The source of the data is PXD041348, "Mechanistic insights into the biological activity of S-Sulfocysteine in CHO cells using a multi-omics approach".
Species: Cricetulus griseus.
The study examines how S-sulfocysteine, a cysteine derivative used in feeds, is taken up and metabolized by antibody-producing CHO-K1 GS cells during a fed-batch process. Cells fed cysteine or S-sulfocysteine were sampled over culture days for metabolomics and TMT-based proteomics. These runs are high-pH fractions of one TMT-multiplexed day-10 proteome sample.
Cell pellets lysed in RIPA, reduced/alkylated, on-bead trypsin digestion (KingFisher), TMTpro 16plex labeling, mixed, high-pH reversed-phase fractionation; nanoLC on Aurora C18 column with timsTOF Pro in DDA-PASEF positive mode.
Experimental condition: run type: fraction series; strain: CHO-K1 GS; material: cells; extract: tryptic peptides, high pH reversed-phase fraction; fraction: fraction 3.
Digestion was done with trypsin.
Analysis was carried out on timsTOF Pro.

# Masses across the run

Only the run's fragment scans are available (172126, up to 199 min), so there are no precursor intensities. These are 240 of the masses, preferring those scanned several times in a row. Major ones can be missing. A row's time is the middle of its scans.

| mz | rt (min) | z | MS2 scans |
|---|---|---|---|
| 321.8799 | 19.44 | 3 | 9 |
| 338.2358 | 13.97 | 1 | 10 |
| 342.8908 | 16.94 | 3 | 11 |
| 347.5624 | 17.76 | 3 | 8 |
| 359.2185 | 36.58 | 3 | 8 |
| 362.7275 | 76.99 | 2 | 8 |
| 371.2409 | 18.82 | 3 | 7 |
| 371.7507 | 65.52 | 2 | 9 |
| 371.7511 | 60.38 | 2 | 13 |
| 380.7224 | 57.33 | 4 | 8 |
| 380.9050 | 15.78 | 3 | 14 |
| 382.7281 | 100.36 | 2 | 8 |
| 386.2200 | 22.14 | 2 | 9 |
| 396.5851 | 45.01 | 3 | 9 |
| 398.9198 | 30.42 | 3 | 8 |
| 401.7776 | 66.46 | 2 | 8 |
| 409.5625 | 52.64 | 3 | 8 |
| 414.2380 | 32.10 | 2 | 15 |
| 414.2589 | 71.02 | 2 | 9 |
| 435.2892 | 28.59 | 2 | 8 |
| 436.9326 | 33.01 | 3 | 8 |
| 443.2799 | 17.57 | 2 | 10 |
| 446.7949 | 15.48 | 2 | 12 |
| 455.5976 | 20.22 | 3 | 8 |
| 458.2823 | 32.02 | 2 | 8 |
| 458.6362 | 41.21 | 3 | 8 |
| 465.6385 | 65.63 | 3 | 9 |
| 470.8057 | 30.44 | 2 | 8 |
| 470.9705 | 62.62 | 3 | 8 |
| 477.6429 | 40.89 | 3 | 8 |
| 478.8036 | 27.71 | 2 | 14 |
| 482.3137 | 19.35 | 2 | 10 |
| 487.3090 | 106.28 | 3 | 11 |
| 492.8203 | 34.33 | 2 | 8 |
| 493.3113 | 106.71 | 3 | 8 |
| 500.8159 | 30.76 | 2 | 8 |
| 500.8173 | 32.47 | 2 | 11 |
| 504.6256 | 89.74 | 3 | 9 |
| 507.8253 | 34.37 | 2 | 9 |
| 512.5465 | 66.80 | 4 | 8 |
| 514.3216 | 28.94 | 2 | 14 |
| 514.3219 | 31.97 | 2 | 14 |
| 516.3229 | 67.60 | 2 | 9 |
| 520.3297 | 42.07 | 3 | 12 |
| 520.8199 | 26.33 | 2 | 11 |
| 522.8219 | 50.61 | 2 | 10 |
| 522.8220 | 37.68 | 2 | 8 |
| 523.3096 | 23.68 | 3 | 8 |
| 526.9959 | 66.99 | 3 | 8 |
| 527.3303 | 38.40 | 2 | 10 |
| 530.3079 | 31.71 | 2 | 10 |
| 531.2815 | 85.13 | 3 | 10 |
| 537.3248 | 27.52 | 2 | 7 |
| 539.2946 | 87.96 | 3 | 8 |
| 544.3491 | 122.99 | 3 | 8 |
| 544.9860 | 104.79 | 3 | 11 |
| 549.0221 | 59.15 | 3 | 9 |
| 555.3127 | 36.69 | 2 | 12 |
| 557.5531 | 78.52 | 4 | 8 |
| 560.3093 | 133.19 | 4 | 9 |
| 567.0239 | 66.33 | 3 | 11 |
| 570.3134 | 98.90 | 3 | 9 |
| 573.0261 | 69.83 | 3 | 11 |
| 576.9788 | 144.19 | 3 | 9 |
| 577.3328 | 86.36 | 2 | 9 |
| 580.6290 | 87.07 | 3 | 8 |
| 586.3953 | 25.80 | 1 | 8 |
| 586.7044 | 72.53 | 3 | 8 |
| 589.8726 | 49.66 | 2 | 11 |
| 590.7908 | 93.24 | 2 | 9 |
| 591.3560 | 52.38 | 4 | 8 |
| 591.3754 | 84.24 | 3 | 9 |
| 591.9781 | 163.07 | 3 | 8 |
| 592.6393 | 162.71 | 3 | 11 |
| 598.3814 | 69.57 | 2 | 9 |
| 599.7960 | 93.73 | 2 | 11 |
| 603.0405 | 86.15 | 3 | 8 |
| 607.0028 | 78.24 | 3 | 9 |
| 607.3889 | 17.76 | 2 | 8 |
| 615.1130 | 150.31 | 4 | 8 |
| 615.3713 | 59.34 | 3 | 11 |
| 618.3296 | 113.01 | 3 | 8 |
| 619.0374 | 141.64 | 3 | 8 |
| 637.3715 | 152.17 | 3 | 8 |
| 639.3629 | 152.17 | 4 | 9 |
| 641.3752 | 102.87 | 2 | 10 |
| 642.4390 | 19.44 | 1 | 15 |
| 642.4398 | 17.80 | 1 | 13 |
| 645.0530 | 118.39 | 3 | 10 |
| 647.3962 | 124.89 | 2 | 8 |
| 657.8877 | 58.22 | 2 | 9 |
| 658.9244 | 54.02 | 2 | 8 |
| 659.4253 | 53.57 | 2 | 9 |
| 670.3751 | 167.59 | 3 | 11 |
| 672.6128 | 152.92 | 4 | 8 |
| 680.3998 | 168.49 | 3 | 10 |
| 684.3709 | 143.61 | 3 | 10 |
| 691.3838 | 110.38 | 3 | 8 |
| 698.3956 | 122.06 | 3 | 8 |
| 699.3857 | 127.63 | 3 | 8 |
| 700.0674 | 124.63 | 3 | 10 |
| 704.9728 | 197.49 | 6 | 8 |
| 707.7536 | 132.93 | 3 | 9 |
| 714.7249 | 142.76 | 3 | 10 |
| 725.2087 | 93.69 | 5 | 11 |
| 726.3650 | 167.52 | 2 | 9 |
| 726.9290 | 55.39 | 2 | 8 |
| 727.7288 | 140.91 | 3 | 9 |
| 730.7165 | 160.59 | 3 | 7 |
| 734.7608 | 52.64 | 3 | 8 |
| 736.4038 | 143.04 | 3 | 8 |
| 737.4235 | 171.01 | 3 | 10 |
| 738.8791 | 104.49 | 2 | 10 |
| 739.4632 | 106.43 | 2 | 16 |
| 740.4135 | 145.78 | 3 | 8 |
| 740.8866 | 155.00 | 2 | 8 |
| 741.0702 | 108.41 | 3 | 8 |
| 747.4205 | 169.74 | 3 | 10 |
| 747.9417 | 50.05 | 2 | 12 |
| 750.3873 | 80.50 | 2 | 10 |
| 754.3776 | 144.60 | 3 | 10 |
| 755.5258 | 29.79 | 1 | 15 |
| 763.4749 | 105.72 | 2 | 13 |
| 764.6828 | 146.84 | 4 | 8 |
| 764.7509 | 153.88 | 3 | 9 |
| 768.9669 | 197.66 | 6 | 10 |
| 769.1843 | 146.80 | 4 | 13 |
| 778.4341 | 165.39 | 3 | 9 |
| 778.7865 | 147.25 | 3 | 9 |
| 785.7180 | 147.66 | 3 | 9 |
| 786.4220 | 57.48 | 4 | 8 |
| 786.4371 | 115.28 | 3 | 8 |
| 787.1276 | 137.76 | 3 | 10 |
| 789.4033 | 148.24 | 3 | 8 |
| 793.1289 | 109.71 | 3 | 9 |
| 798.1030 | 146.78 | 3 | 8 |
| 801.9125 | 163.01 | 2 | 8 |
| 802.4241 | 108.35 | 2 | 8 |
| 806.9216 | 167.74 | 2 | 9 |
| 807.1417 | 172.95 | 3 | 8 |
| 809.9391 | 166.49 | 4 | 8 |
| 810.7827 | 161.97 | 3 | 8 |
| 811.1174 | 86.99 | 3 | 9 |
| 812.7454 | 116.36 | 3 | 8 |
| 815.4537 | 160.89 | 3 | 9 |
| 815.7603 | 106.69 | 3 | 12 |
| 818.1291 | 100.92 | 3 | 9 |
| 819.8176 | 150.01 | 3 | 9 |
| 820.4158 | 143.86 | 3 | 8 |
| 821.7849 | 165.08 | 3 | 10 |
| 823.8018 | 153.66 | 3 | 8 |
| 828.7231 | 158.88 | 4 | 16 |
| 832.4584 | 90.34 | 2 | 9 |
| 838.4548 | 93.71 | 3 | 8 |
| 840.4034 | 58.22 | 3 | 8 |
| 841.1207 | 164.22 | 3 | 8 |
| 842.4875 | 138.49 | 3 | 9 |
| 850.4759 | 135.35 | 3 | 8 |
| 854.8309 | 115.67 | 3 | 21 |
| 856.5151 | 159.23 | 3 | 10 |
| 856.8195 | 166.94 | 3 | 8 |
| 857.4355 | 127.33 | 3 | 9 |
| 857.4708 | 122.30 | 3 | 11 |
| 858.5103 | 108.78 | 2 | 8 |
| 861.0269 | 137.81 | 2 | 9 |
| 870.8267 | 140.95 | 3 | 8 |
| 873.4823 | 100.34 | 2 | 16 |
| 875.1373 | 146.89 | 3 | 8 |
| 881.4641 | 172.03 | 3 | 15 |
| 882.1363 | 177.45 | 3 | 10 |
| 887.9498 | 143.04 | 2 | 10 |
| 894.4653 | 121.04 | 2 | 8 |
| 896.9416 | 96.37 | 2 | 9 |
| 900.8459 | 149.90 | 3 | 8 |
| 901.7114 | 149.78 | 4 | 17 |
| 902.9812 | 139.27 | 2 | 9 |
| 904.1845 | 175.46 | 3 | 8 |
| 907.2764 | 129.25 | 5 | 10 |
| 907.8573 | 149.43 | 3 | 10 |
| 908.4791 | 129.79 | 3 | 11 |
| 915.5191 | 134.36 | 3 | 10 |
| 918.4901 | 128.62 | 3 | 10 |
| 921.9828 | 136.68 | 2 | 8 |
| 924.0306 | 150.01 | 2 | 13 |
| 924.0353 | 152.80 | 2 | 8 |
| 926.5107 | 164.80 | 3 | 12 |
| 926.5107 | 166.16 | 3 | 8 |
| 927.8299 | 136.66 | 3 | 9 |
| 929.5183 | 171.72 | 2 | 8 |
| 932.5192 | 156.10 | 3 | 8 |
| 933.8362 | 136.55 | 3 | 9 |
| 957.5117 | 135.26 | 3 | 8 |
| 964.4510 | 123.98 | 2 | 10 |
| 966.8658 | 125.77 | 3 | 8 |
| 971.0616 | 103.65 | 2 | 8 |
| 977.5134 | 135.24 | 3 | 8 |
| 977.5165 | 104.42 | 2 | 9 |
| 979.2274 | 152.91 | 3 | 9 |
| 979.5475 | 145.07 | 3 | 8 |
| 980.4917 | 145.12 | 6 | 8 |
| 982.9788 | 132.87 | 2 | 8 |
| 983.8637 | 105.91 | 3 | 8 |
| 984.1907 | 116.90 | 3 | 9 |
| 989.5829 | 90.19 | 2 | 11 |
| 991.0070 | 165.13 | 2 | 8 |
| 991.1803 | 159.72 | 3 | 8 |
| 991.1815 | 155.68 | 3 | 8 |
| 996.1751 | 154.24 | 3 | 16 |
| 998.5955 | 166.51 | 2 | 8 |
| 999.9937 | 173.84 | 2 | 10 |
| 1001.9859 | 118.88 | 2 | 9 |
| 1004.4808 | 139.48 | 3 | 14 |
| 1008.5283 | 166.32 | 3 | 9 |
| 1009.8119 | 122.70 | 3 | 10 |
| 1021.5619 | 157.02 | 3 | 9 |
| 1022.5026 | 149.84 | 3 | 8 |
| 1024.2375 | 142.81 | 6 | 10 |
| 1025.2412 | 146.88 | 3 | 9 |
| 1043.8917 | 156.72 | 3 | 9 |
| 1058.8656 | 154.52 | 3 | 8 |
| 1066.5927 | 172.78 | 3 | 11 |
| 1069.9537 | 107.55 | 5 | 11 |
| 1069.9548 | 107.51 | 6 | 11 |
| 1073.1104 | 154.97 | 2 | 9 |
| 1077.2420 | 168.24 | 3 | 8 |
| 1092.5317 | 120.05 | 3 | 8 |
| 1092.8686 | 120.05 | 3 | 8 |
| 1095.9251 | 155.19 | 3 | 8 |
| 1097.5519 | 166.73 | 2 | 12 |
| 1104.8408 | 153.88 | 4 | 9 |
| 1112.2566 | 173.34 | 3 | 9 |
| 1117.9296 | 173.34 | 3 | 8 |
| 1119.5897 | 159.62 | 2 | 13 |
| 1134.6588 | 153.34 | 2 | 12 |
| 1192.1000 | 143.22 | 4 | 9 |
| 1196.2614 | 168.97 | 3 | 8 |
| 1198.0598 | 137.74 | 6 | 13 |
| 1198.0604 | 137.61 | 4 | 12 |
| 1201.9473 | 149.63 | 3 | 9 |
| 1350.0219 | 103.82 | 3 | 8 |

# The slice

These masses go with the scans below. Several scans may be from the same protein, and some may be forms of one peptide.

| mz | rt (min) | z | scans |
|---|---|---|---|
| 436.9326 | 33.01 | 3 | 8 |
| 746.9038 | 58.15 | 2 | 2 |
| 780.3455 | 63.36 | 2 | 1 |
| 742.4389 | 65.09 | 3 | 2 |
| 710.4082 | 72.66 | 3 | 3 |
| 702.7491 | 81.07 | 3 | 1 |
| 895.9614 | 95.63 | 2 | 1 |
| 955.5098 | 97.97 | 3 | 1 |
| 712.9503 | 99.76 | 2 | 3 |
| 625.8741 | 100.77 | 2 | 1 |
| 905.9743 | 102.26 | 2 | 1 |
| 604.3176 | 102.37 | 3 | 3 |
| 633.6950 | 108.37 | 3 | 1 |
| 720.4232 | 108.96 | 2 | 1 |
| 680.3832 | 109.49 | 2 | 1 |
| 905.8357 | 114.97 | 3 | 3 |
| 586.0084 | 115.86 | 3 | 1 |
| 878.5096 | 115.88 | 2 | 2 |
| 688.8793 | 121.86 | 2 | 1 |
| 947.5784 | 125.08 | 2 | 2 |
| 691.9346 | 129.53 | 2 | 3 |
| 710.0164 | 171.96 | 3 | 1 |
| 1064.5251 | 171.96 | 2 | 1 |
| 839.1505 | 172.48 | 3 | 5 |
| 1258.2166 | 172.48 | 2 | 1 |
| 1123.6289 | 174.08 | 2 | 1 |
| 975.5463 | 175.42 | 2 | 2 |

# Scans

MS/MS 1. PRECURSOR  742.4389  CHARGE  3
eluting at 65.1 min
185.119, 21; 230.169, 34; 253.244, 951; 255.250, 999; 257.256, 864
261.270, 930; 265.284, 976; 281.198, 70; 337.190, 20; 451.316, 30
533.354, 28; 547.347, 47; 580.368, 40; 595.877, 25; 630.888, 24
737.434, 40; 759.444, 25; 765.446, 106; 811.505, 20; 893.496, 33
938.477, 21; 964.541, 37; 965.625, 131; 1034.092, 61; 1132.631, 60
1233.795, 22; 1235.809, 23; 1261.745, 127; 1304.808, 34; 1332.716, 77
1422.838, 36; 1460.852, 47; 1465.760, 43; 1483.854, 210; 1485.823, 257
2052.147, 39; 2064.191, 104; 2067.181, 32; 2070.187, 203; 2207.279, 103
Fragment ions: 451.316 (y1) | 547.347 (b4^2+) | 580.368 (y2) | 595.877 (b5^2+) | 759.444 (b9^2+) | 765.446 (y4) | 893.496 (y5) | 964.541 (y6) | 965.625 (b3) | 1132.631 (y8) | 1460.852 (b8)
Leading candidate: [TMTpro]-K[TMTpro]LDQPAAQGQEK[TMTpro], probability 0.90

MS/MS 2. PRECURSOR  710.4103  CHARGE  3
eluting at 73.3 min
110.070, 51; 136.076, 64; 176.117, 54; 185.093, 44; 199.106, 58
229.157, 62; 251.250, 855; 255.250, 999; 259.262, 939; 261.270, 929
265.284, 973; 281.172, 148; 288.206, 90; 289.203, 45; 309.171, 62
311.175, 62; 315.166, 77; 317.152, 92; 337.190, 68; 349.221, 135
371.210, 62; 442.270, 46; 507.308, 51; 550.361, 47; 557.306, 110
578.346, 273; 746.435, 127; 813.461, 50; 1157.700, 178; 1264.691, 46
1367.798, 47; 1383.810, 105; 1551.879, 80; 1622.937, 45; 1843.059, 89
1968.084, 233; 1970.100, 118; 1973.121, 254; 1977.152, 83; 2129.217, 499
Fragment ions: 288.206 (y2) | 507.308 (b2) | 550.361 (a3) | 557.306 (y5) | 578.346 (b3) | 746.435 (b5) | 1157.700 (y8) | 1383.810 (y10) | 1551.879 (y12) | 1622.937 (y13) | 2129.217 (precursor)
Leading candidate: [TMTpro]-TTAPAPEPAK[TMTpro]PGDLR, probability 0.90

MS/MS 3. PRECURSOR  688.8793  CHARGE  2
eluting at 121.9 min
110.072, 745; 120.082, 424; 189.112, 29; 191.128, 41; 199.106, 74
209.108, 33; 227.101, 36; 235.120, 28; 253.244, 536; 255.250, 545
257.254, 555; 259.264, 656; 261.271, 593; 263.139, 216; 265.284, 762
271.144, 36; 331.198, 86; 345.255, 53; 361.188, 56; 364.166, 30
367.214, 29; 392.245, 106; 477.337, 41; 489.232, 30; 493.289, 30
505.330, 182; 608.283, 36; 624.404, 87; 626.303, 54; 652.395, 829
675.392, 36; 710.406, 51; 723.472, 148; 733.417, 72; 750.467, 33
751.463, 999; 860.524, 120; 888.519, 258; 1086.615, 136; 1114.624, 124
Fragment ions: 110.072 (immonium H) | 120.082 (immonium F) | 199.106 (int(PE-CO)) | 227.101 (int(PE)) | 235.120 (int(HP)) | 263.139 (y2) | 392.245 (b1) | 477.337 (a2) | 489.232 (y4) | 493.289 (b6^2+) | 505.330 (b2) | 608.283 (y5-H2O) | 624.404 (a3) | 626.303 (y5) | 652.395 (b3) | 723.472 (a4) | 751.463 (b4) | 860.524 (a5) | 888.519 (b5) | 1086.615 (a7) | 1114.624 (b7)
Leading candidate: [TMTpro]-SIFVHPEPF, probability 0.99

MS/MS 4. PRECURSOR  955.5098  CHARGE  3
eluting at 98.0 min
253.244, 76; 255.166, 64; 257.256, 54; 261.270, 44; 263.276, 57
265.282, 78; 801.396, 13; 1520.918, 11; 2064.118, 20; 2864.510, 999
Fragment ions: 801.396 (y7) | 1520.918 (b10) | 2064.118 (b16) | 2864.510 (precursor)
Leading candidate: [TMTpro]-DK[TMTpro]VVSVGGGIGDGGQEPATGNWR, probability 0.60

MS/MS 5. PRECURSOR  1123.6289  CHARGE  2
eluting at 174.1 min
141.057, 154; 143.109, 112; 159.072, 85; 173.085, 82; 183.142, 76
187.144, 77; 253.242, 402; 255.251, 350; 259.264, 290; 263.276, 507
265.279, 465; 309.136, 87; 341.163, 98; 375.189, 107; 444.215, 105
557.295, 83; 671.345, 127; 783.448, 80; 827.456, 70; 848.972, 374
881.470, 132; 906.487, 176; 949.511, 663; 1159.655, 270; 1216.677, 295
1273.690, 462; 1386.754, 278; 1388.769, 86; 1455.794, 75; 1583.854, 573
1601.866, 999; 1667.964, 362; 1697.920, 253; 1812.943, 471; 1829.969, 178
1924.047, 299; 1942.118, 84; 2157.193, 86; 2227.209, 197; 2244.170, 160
Fragment ions: 949.511 (b6) | 1159.655 (b8) | 1216.677 (b9) | 1273.690 (b10) | 1386.754 (b11) | 1583.854 (b13-H2O) | 1601.866 (b13) | 1697.920 (b14-NH3) | 1812.943 (b15-NH3) | 1829.969 (b15) | 2157.193 (b18)
Leading candidate: [TMTpro]-TLESVDPLGGLNTIDILTA, probability 0.80

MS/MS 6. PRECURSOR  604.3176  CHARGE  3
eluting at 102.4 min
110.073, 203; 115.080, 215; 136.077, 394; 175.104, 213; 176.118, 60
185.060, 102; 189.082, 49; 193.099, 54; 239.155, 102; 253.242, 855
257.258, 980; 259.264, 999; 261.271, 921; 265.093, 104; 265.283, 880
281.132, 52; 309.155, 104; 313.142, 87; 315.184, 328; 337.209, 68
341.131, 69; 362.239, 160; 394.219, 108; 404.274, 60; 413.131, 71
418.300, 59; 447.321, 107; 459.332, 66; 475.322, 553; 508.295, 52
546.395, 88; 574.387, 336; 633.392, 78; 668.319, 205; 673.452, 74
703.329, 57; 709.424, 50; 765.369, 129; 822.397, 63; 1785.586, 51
Fragment ions: 136.077 (immonium Y) | 362.239 (b1) | 447.321 (a2) | 475.322 (b2) | 508.295 (y4) | 546.395 (a3) | 574.387 (b3) | 668.319 (y5) | 673.452 (b4) | 765.369 (y6) | 822.397 (y7)
Leading candidate: [TMTpro]-GLVVSDNGPC[Carbamidomethyl]LGYR, probability 0.99

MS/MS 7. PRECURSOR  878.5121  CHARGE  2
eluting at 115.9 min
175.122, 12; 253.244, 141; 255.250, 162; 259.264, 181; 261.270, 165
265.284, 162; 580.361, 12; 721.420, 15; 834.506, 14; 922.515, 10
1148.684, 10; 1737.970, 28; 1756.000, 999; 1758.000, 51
Fragment ions: 580.361 (y2) | 721.420 (b4) | 834.506 (b5) | 922.515 (y5) | 1148.684 (y7)
Leading candidate: [TMTpro]-ATMLIENVEK[TMTpro], probability 0.90

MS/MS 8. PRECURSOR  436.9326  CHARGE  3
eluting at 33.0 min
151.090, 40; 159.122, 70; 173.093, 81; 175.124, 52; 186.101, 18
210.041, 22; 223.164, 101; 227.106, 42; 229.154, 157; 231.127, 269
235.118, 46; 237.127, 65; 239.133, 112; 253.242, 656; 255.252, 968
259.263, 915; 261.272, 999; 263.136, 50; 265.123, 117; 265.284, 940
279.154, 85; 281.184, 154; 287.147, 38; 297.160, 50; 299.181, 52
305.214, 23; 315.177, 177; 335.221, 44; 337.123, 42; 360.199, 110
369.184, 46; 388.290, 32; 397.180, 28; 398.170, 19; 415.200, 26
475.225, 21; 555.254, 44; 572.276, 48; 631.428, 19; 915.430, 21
Fragment ions: -
Leading candidate: unidentified

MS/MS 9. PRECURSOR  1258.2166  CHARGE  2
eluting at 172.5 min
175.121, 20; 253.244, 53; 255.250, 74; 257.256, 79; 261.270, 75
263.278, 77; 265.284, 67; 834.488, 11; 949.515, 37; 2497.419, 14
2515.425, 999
Fragment ions: 175.121 (y1) | 834.488 (b5) | 949.515 (b6) | 2515.425 (precursor)
Leading candidate: [TMTpro]-TLESVDPLGGLNTIDILTAIR, probability 0.60

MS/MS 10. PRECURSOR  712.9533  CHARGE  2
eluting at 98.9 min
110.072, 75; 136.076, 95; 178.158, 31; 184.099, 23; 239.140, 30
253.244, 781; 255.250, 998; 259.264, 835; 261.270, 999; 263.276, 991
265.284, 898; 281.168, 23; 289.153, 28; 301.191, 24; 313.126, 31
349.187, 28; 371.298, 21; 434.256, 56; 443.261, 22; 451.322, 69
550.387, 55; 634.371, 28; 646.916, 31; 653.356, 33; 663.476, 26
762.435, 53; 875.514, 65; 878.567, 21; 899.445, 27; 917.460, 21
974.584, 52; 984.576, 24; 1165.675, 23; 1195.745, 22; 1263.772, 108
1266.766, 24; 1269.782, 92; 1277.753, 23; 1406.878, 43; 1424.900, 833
Fragment ions: 434.256 (b1) | 451.322 (y1) | 550.387 (y2) | 634.371 (b3) | 663.476 (y3) | 762.435 (b4) | 875.514 (b5) | 878.567 (y5) | 974.584 (b6) | 1424.900 (precursor)
Leading candidate: [TMTpro]-EISQLVK[TMTpro], probability 0.90

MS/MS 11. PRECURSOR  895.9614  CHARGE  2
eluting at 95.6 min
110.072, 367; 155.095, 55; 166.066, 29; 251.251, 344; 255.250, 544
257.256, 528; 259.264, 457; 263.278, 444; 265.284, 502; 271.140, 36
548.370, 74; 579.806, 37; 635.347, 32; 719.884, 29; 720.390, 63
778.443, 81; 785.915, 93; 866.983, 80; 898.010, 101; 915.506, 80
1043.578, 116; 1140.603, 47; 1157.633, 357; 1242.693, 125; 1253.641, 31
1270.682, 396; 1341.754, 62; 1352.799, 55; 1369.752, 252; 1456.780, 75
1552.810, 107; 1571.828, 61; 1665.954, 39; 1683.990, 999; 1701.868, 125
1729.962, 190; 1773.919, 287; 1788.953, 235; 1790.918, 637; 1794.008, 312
Fragment ions: 110.072 (immonium H) | 719.884 (b11-H2O^2+) | 720.390 (b11-NH3^2+) | 778.443 (b5) | 785.915 (b12^2+) | 915.506 (b6) | 1242.693 (a9) | 1253.641 (b9-NH3) | 1270.682 (b9) | 1341.754 (a10) | 1369.752 (b10) | 1456.780 (b11) | 1552.810 (b12-H2O) | 1701.868 (b13) | 1790.918 (precursor)
Leading candidate: [TMTpro]-GAMITHQNIVSNMA, probability 0.99

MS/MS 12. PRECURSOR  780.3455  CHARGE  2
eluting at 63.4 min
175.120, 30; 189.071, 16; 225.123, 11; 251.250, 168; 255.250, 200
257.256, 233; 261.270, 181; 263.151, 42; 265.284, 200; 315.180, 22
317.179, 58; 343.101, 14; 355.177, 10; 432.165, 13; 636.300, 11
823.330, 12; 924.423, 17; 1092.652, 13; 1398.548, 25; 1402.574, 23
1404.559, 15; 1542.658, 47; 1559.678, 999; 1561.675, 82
Fragment ions: 175.120 (y1) | 432.165 (y3-NH3) | 636.300 (b3) | 823.330 (y6) | 1559.678 (precursor)
Leading candidate: [TMTpro]-GNC[Carbamidomethyl]TWGMNC[Carbamidomethyl]R, probability 0.90

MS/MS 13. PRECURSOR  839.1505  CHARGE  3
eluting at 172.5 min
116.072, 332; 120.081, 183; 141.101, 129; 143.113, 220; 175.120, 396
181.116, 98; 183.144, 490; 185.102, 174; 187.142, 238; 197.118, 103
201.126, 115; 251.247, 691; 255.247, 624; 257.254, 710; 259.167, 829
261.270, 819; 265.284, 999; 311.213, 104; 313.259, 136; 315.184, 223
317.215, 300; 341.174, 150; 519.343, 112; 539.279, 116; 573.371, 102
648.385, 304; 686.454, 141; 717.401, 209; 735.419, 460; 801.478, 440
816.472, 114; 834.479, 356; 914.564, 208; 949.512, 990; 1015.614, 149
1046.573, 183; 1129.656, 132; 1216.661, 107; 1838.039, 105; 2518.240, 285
Fragment ions: 175.120 (y1) | 519.343 (b2) | 573.371 (y5) | 648.385 (b3) | 686.454 (y6) | 717.401 (b4-H2O) | 735.419 (b4) | 801.478 (y7) | 816.472 (b5-H2O) | 834.479 (b5) | 914.564 (y8) | 949.512 (b6) | 1015.614 (y9) | 1046.573 (b7) | 1129.656 (y10) | 1216.661 (b9)
Leading candidate: [TMTpro]-TLESVDPLGGLNTIDILTAIR, probability 0.99

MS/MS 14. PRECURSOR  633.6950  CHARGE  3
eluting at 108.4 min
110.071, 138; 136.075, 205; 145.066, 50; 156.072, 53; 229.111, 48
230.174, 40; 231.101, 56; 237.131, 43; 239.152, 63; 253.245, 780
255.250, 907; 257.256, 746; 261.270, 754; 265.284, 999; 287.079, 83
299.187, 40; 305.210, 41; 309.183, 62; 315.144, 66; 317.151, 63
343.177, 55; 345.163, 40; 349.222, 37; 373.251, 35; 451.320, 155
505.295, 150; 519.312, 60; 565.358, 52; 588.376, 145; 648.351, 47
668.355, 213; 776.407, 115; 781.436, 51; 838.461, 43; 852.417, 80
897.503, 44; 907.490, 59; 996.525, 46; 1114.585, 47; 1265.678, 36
Fragment ions: 110.071 (immonium H) | 136.075 (immonium Y) | 451.320 (y1) | 505.295 (b2) | 588.376 (y2) | 668.355 (b3) | 781.436 (b4) | 838.461 (b5) | 907.490 (b6-H2O)
Leading candidate: [TMTpro]-AEYLGSC[Carbamidomethyl]LLHK[TMTpro], probability 0.99

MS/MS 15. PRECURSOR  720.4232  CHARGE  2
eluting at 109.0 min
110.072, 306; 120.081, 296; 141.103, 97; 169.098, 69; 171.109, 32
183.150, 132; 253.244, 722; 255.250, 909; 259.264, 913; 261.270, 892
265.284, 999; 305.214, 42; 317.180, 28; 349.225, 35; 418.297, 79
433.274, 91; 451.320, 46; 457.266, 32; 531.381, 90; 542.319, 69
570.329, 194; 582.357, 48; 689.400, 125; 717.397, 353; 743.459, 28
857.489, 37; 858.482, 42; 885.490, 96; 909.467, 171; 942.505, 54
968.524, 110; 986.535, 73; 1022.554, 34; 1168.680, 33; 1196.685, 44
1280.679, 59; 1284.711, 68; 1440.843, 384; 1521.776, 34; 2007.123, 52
Fragment ions: 305.214 (cleaved tag) | 418.297 (b1) | 451.320 (y1) | 531.381 (b2) | 582.357 (y2) | 743.459 (b4) | 858.482 (b5) | 909.467 (y5) | 1022.554 (y6)
Leading candidate: [TMTpro]-LLPDDMK[TMTpro], probability 0.90

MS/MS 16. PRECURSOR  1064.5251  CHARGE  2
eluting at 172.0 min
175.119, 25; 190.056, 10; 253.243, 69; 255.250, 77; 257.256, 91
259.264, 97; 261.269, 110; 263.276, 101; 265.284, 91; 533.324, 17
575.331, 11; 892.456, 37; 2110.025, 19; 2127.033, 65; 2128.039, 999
Fragment ions: 175.119 (y1) | 533.324 (b2) | 575.331 (y5) | 2128.039 (precursor)
Leading candidate: [TMTpro]-LDLMDAGTDAMDVLMGR, probability 0.60

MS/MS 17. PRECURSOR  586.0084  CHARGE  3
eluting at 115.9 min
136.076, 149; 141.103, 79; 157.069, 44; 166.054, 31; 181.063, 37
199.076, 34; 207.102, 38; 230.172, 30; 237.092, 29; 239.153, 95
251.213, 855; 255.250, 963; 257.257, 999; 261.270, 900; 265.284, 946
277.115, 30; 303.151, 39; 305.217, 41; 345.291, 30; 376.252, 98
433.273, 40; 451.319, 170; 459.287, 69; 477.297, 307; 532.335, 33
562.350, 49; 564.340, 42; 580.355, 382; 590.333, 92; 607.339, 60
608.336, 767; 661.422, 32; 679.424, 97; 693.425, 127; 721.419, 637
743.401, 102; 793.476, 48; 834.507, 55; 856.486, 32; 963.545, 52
Same neutral mass as scan 7, in a different charge state and at about the same time. The peaks in common include scan 7's b4, b5 and y2.
Fragment ions: 376.252 (b1) | 451.319 (y1) | 459.287 (b2-H2O) | 477.297 (b2) | 562.350 (y2-H2O) | 580.355 (y2) | 590.333 (b3-H2O) | 608.336 (b3) | 661.422 (y3-H2O) | 679.424 (y3) | 693.425 (a4) | 721.419 (b4) | 793.476 (y4) | 834.507 (b5) | 963.545 (b6)
Leading candidate: [TMTpro]-ATMLIENVEK[TMTpro], probability 0.99

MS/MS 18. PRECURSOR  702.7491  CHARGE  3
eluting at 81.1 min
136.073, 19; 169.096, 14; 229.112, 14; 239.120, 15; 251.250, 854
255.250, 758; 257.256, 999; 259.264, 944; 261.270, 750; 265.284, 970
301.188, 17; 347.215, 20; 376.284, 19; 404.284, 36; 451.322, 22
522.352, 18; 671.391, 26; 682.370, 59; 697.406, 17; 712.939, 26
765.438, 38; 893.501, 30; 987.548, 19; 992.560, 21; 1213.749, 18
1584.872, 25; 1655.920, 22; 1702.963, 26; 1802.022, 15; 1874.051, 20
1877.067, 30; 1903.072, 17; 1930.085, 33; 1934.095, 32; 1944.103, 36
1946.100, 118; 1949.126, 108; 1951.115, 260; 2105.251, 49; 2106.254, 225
Fragment ions: 136.073 (immonium Y) | 376.284 (a1) | 404.284 (b1) | 451.322 (y1) | 522.352 (y2) | 682.370 (b3) | 712.939 (y7^2+) | 765.438 (y4) | 893.501 (y5) | 992.560 (y6) | 1213.749 (b5) | 1584.872 (b8) | 1655.920 (b9) | 1702.963 (y9)
Leading candidate: [TMTpro]-VYDK[TMTpro]VQNEAK[TMTpro], probability 0.90

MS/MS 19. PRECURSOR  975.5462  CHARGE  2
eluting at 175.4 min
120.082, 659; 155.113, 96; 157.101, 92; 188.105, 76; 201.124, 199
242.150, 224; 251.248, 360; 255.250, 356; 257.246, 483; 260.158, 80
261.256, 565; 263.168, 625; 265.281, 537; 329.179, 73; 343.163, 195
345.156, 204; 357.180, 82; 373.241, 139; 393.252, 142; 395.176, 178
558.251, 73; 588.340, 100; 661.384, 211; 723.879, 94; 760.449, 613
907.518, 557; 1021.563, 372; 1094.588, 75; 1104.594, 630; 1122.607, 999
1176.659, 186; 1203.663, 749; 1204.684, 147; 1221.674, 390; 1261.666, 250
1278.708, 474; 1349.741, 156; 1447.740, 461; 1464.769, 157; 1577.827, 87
Fragment ions: 120.082 (immonium F) | 201.124 (int(TV)) | 242.150 (y2-H2O) | 260.158 (y2) | 329.179 (int(TVGA)) | 343.163 (int(QDV)) | 373.241 (y3) | 661.384 (b3) | 760.449 (b4) | 907.518 (b5) | 1021.563 (b6) | 1104.594 (b7-H2O) | 1122.607 (b7) | 1203.663 (b8-H2O) | 1221.674 (b8) | 1261.666 (b9-NH3) | 1278.708 (b9) | 1349.741 (b10) | 1447.740 (b11-NH3) | 1464.769 (b11) | 1577.827 (b12)
Leading candidate: [TMTpro]-LQDVFNTVGADIIQL, probability 0.99

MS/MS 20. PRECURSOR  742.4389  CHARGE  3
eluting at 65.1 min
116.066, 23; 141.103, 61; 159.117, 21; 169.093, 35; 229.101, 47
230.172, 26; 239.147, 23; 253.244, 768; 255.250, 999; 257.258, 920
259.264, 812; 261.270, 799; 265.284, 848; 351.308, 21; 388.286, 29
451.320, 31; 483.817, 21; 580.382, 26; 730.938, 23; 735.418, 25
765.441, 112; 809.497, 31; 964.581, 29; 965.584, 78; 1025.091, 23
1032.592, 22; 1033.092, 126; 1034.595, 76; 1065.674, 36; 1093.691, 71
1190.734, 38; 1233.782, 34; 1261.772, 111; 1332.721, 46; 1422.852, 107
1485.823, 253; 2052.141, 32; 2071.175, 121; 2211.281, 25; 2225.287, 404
Fragment ions: 451.320 (y1) | 730.938 (b8^2+) | 765.441 (y4) | 1093.691 (b4) | 1190.734 (b5) | 1233.782 (a6) | 1261.772 (b6)
Leading candidate: [TMTpro]-K[TMTpro]LDQPAAQGQEK[TMTpro], probability 0.90

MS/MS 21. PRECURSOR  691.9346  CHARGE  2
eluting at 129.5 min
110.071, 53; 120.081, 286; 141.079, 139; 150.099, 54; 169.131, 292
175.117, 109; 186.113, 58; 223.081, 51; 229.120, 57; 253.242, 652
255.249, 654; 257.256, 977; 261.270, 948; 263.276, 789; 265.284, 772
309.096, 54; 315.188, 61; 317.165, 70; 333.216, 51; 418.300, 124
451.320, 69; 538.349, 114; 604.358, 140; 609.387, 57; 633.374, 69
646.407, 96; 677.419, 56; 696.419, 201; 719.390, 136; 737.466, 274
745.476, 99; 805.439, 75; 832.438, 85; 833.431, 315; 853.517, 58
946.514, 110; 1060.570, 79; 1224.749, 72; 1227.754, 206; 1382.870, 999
Fragment ions: 175.117 (y1) | 418.300 (b1) | 646.407 (b3) | 737.466 (y7) | 745.476 (b4) | 1382.870 (precursor)
Leading candidate: [TMTpro]-LLDVPVPVAR, probability 0.55

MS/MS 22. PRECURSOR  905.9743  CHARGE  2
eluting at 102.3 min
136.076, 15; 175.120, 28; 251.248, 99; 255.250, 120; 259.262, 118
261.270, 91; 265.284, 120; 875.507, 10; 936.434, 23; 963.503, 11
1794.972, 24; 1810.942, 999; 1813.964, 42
Fragment ions: 136.076 (immonium Y) | 175.120 (y1) | 875.507 (b6) | 936.434 (y8) | 1810.942 (precursor)
Leading candidate: [TMTpro]-GLVVSDNGPC[Carbamidomethyl]LGYR, probability 0.60

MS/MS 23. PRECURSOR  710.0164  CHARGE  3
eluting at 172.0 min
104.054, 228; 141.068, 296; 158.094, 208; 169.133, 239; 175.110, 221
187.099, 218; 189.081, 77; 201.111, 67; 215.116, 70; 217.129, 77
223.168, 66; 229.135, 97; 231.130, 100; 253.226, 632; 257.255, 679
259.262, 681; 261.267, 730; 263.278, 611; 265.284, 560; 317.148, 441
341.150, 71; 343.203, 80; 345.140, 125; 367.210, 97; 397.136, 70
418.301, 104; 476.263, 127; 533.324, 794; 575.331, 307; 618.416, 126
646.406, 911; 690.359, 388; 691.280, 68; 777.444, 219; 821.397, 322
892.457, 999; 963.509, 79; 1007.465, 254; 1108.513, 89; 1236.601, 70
Fragment ions: 104.054 (immonium M) | 158.094 (y1-NH3) | 215.116 (y2-NH3) | 345.140 (int(DAGT)) | 418.301 (b1) | 476.263 (y4) | 533.324 (b2) | 575.331 (y5) | 618.416 (a3) | 646.406 (b3) | 690.359 (y6) | 777.444 (b4) | 821.397 (y7) | 963.509 (b6) | 1007.465 (y9) | 1108.513 (y10) | 1236.601 (b9)
Leading candidate: [TMTpro]-LDLMDAGTDAMDVLMGR, probability 0.99

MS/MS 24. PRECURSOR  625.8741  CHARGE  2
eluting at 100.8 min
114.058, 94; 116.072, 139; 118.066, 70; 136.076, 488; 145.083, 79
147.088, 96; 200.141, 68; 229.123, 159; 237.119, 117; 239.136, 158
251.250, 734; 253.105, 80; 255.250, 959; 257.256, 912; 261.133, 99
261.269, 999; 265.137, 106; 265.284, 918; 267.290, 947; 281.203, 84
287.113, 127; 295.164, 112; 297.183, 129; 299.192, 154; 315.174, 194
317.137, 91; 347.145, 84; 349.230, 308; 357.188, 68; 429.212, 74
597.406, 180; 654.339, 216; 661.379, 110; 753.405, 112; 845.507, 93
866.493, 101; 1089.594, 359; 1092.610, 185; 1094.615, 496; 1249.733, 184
Fragment ions: 136.076 (immonium Y) | 597.406 (y5) | 654.339 (b3) | 753.405 (b4) | 866.493 (b5)
Leading candidate: [TMTpro]-YADVIIPR, probability 0.90

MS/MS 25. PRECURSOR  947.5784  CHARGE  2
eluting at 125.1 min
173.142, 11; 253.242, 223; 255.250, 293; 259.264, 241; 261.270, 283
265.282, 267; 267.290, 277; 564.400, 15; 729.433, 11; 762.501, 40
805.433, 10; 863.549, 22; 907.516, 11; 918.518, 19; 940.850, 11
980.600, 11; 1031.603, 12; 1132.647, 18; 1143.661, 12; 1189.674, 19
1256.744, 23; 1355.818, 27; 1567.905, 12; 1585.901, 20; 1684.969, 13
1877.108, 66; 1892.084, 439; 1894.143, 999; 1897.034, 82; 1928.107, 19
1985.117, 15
Fragment ions: 564.400 (y2) | 762.501 (y4) | 805.433 (b5) | 863.549 (y5) | 918.518 (b6) | 1031.603 (b7) | 1132.647 (b8) | 1894.143 (precursor)
Leading candidate: [TMTpro]-SIENGLLTPTLK[TMTpro], probability 0.90

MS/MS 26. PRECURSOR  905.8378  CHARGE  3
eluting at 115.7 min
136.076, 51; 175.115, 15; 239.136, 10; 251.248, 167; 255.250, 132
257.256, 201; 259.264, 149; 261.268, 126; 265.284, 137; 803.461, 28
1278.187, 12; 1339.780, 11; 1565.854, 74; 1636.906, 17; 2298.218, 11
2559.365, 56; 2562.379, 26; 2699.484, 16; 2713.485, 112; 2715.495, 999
Fragment ions: 136.076 (immonium Y) | 803.461 (b5) | 1339.780 (y8) | 1565.854 (y10) | 1636.906 (y11) | 2298.218 (y17) | 2715.495 (precursor)
Leading candidate: [TMTpro]-LAQGEYIAPEK[TMTpro]IENVYNR, probability 0.90

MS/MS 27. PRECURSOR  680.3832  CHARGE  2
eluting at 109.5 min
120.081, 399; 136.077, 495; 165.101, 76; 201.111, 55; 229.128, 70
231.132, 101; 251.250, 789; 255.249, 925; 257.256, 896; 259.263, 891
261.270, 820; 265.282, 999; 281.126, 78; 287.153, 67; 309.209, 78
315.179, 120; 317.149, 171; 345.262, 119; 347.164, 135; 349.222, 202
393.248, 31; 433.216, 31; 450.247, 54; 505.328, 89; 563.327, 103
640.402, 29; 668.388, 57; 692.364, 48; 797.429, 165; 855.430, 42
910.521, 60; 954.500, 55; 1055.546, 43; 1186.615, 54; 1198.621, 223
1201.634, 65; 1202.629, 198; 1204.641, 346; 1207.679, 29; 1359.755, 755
Fragment ions: 120.081 (immonium F) | 136.077 (immonium Y) | 433.216 (y3-NH3) | 450.247 (y3) | 505.328 (b2) | 563.327 (y4) | 640.402 (a3) | 668.388 (b3) | 692.364 (y5) | 797.429 (b4) | 855.430 (y6) | 910.521 (b5) | 954.500 (y7) | 1359.755 (precursor)
Leading candidate: [TMTpro]-TVYEIFQR, probability 0.99

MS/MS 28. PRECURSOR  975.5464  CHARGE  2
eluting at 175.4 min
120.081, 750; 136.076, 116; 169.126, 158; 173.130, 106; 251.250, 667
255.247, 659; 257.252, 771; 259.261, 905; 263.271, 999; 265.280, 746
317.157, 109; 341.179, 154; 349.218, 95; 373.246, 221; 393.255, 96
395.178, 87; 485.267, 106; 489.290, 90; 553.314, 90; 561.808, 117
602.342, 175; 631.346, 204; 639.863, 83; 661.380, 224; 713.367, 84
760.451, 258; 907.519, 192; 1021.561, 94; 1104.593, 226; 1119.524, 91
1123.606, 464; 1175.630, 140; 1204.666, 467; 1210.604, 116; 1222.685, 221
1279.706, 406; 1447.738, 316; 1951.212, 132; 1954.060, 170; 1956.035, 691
Same precursor as scan 19 and at about the same time. Recurring here: that scan's b3, b4, b5, b6 and y3.
Fragment ions: 120.081 (immonium F) | 373.246 (y3) | 661.380 (b3) | 760.451 (b4) | 907.519 (b5) | 1021.561 (b6) | 1104.593 (b7-H2O) | 1447.738 (b11-NH3)
Leading candidate: [TMTpro]-LQDVFNTVGADIIQL, probability 0.85

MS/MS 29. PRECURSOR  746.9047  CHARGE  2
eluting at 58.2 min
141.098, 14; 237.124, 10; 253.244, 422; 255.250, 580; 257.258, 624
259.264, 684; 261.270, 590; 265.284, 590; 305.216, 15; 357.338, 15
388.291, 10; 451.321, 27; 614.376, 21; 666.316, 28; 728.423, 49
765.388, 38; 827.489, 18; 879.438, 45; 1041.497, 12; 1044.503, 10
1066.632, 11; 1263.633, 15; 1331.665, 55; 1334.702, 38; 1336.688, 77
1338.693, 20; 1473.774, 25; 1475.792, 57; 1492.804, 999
Fragment ions: 451.321 (y1) | 614.376 (y2) | 666.316 (b4) | 728.423 (y3) | 765.388 (b5) | 827.489 (y4) | 879.438 (b6) | 1492.804 (precursor)
Leading candidate: [TMTpro]-SGGC[Carbamidomethyl]VNYK[TMTpro], probability 0.90

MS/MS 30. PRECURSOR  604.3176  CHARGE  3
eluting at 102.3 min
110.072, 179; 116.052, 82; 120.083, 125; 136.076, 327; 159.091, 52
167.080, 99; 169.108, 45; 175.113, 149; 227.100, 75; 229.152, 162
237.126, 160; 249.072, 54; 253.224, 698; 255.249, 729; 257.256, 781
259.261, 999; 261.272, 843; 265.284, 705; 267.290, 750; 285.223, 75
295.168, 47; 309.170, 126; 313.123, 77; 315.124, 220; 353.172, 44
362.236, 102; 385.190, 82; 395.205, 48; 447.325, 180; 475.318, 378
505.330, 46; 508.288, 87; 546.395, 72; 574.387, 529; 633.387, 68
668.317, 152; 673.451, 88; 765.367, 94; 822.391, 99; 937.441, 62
Same precursor as scan 6 and at about the same time. Shared peaks include that scan's b1, b2, b3, b4, y4, y5, y6 and y7.
Fragment ions: 136.076 (immonium Y) | 362.236 (b1) | 395.205 (y3) | 447.325 (a2) | 475.318 (b2) | 508.288 (y4) | 546.395 (a3) | 574.387 (b3) | 668.317 (y5) | 673.451 (b4) | 765.367 (y6) | 822.391 (y7)
Leading candidate: [TMTpro]-GLVVSDNGPC[Carbamidomethyl]LGYR, probability 0.99

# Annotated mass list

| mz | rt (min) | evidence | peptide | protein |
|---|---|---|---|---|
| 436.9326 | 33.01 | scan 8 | unknown | - |
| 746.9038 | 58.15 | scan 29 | [TMTpro]-SGGC[Carbamidomethyl]VNYK[TMTpro] | Capn5 |
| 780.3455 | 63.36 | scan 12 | [TMTpro]-GNC[Carbamidomethyl]TWGMNC[Carbamidomethyl]R | Zc3h18 |
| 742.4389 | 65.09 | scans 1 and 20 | [TMTpro]-K[TMTpro]LDQPAAQGQEK[TMTpro] | Dhx37 |
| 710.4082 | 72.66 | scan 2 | [TMTpro]-TTAPAPEPAK[TMTpro]PGDLR | Zc3h18 |
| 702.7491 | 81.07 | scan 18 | [TMTpro]-VYDK[TMTpro]VQNEAK[TMTpro] | Acsl5 |
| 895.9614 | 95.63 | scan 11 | [TMTpro]-GAMITHQNIVSNMA | Acsl5 |
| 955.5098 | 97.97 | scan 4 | [TMTpro]-DK[TMTpro]VVSVGGGIGDGGQEPATGNWR (uncertain) | a variant or close relative of Dnm1l, if the peptide is right |
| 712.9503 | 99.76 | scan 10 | [TMTpro]-EISQLVK[TMTpro] | DNA repair protein SWI5 homolog (G3IBJ1) |
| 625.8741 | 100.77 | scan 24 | [TMTpro]-YADVIIPR | DNA repair protein SWI5 homolog (G3IBJ1) |
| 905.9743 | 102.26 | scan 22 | [TMTpro]-GLVVSDNGPC[Carbamidomethyl]LGYR (uncertain) | Acsl5, if the peptide is right |
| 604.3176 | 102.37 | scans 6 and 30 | [TMTpro]-GLVVSDNGPC[Carbamidomethyl]LGYR | Acsl5 |
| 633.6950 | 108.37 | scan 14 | [TMTpro]-AEYLGSC[Carbamidomethyl]LLHK[TMTpro] | Acsl5 |
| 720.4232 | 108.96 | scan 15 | [TMTpro]-LLPDDMK[TMTpro] | Acsl5 |
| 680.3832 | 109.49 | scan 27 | [TMTpro]-TVYEIFQR | Acsl5 |
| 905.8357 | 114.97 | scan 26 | [TMTpro]-LAQGEYIAPEK[TMTpro]IENVYNR | Acsl5 |
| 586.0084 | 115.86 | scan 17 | [TMTpro]-ATMLIENVEK[TMTpro] | Acsl5 |
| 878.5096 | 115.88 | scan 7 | [TMTpro]-ATMLIENVEK[TMTpro] | Acsl5 |
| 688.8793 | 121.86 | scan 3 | [TMTpro]-SIFVHPEPF | Acsl5 |
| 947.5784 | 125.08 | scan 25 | [TMTpro]-SIENGLLTPTLK[TMTpro] | Acsl5 |
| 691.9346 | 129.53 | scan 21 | [TMTpro]-LLDVPVPVAR (uncertain) | Dnm1l, if the peptide is right |
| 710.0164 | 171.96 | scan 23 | [TMTpro]-LDLMDAGTDAMDVLMGR | Dnm1l |
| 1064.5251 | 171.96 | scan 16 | [TMTpro]-LDLMDAGTDAMDVLMGR (uncertain) | Dnm1l, if the peptide is right |
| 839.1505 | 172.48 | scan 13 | [TMTpro]-TLESVDPLGGLNTIDILTAIR | Dnm1l |
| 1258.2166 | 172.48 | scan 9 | [TMTpro]-TLESVDPLGGLNTIDILTAIR (uncertain) | Dnm1l, if the peptide is right |
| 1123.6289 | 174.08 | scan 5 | [TMTpro]-TLESVDPLGGLNTIDILTA (uncertain) | Dnm1l, if the peptide is right |
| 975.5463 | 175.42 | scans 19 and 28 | [TMTpro]-LQDVFNTVGADIIQL | Dnm1l |

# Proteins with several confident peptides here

- Scans 2 and 12: 2 peptides of Zinc finger CCCH domain-containing protein 18 isoform X1 (Zc3h18, A0A9J7FTE6). These scans cover residues 316-325 and 738-752 of its 1038 residues.
- Scans 3, 6, 7, 11, 14, 15, 17, 18, 25, 26, 27 and 30: 10 peptides of Long-chain-fatty-acid--CoA ligase (Acsl5, A0A8C2MK35). These scans cover residues 76-97, 115-125, 191-200, 270-283, 335-341, 358-367, 547-564 and 640-660 of its 683 residues. Scan 22 may belong here too.
- Scans 10 and 24: 2 peptides of DNA repair protein SWI5 homolog (I79_021012, G3IBJ1). These scans cover residues 671-677 and 876-883 of its 948 residues.
- Scans 13, 19, 23 and 28: 3 peptides of Dynamin-1-like protein (Dnm1l, A0A8C2QMP3). These scans cover residues 11-25, 230-246 and 390-410 of its 749 residues. Scans 4, 5, 9, 16 and 21 may belong here too.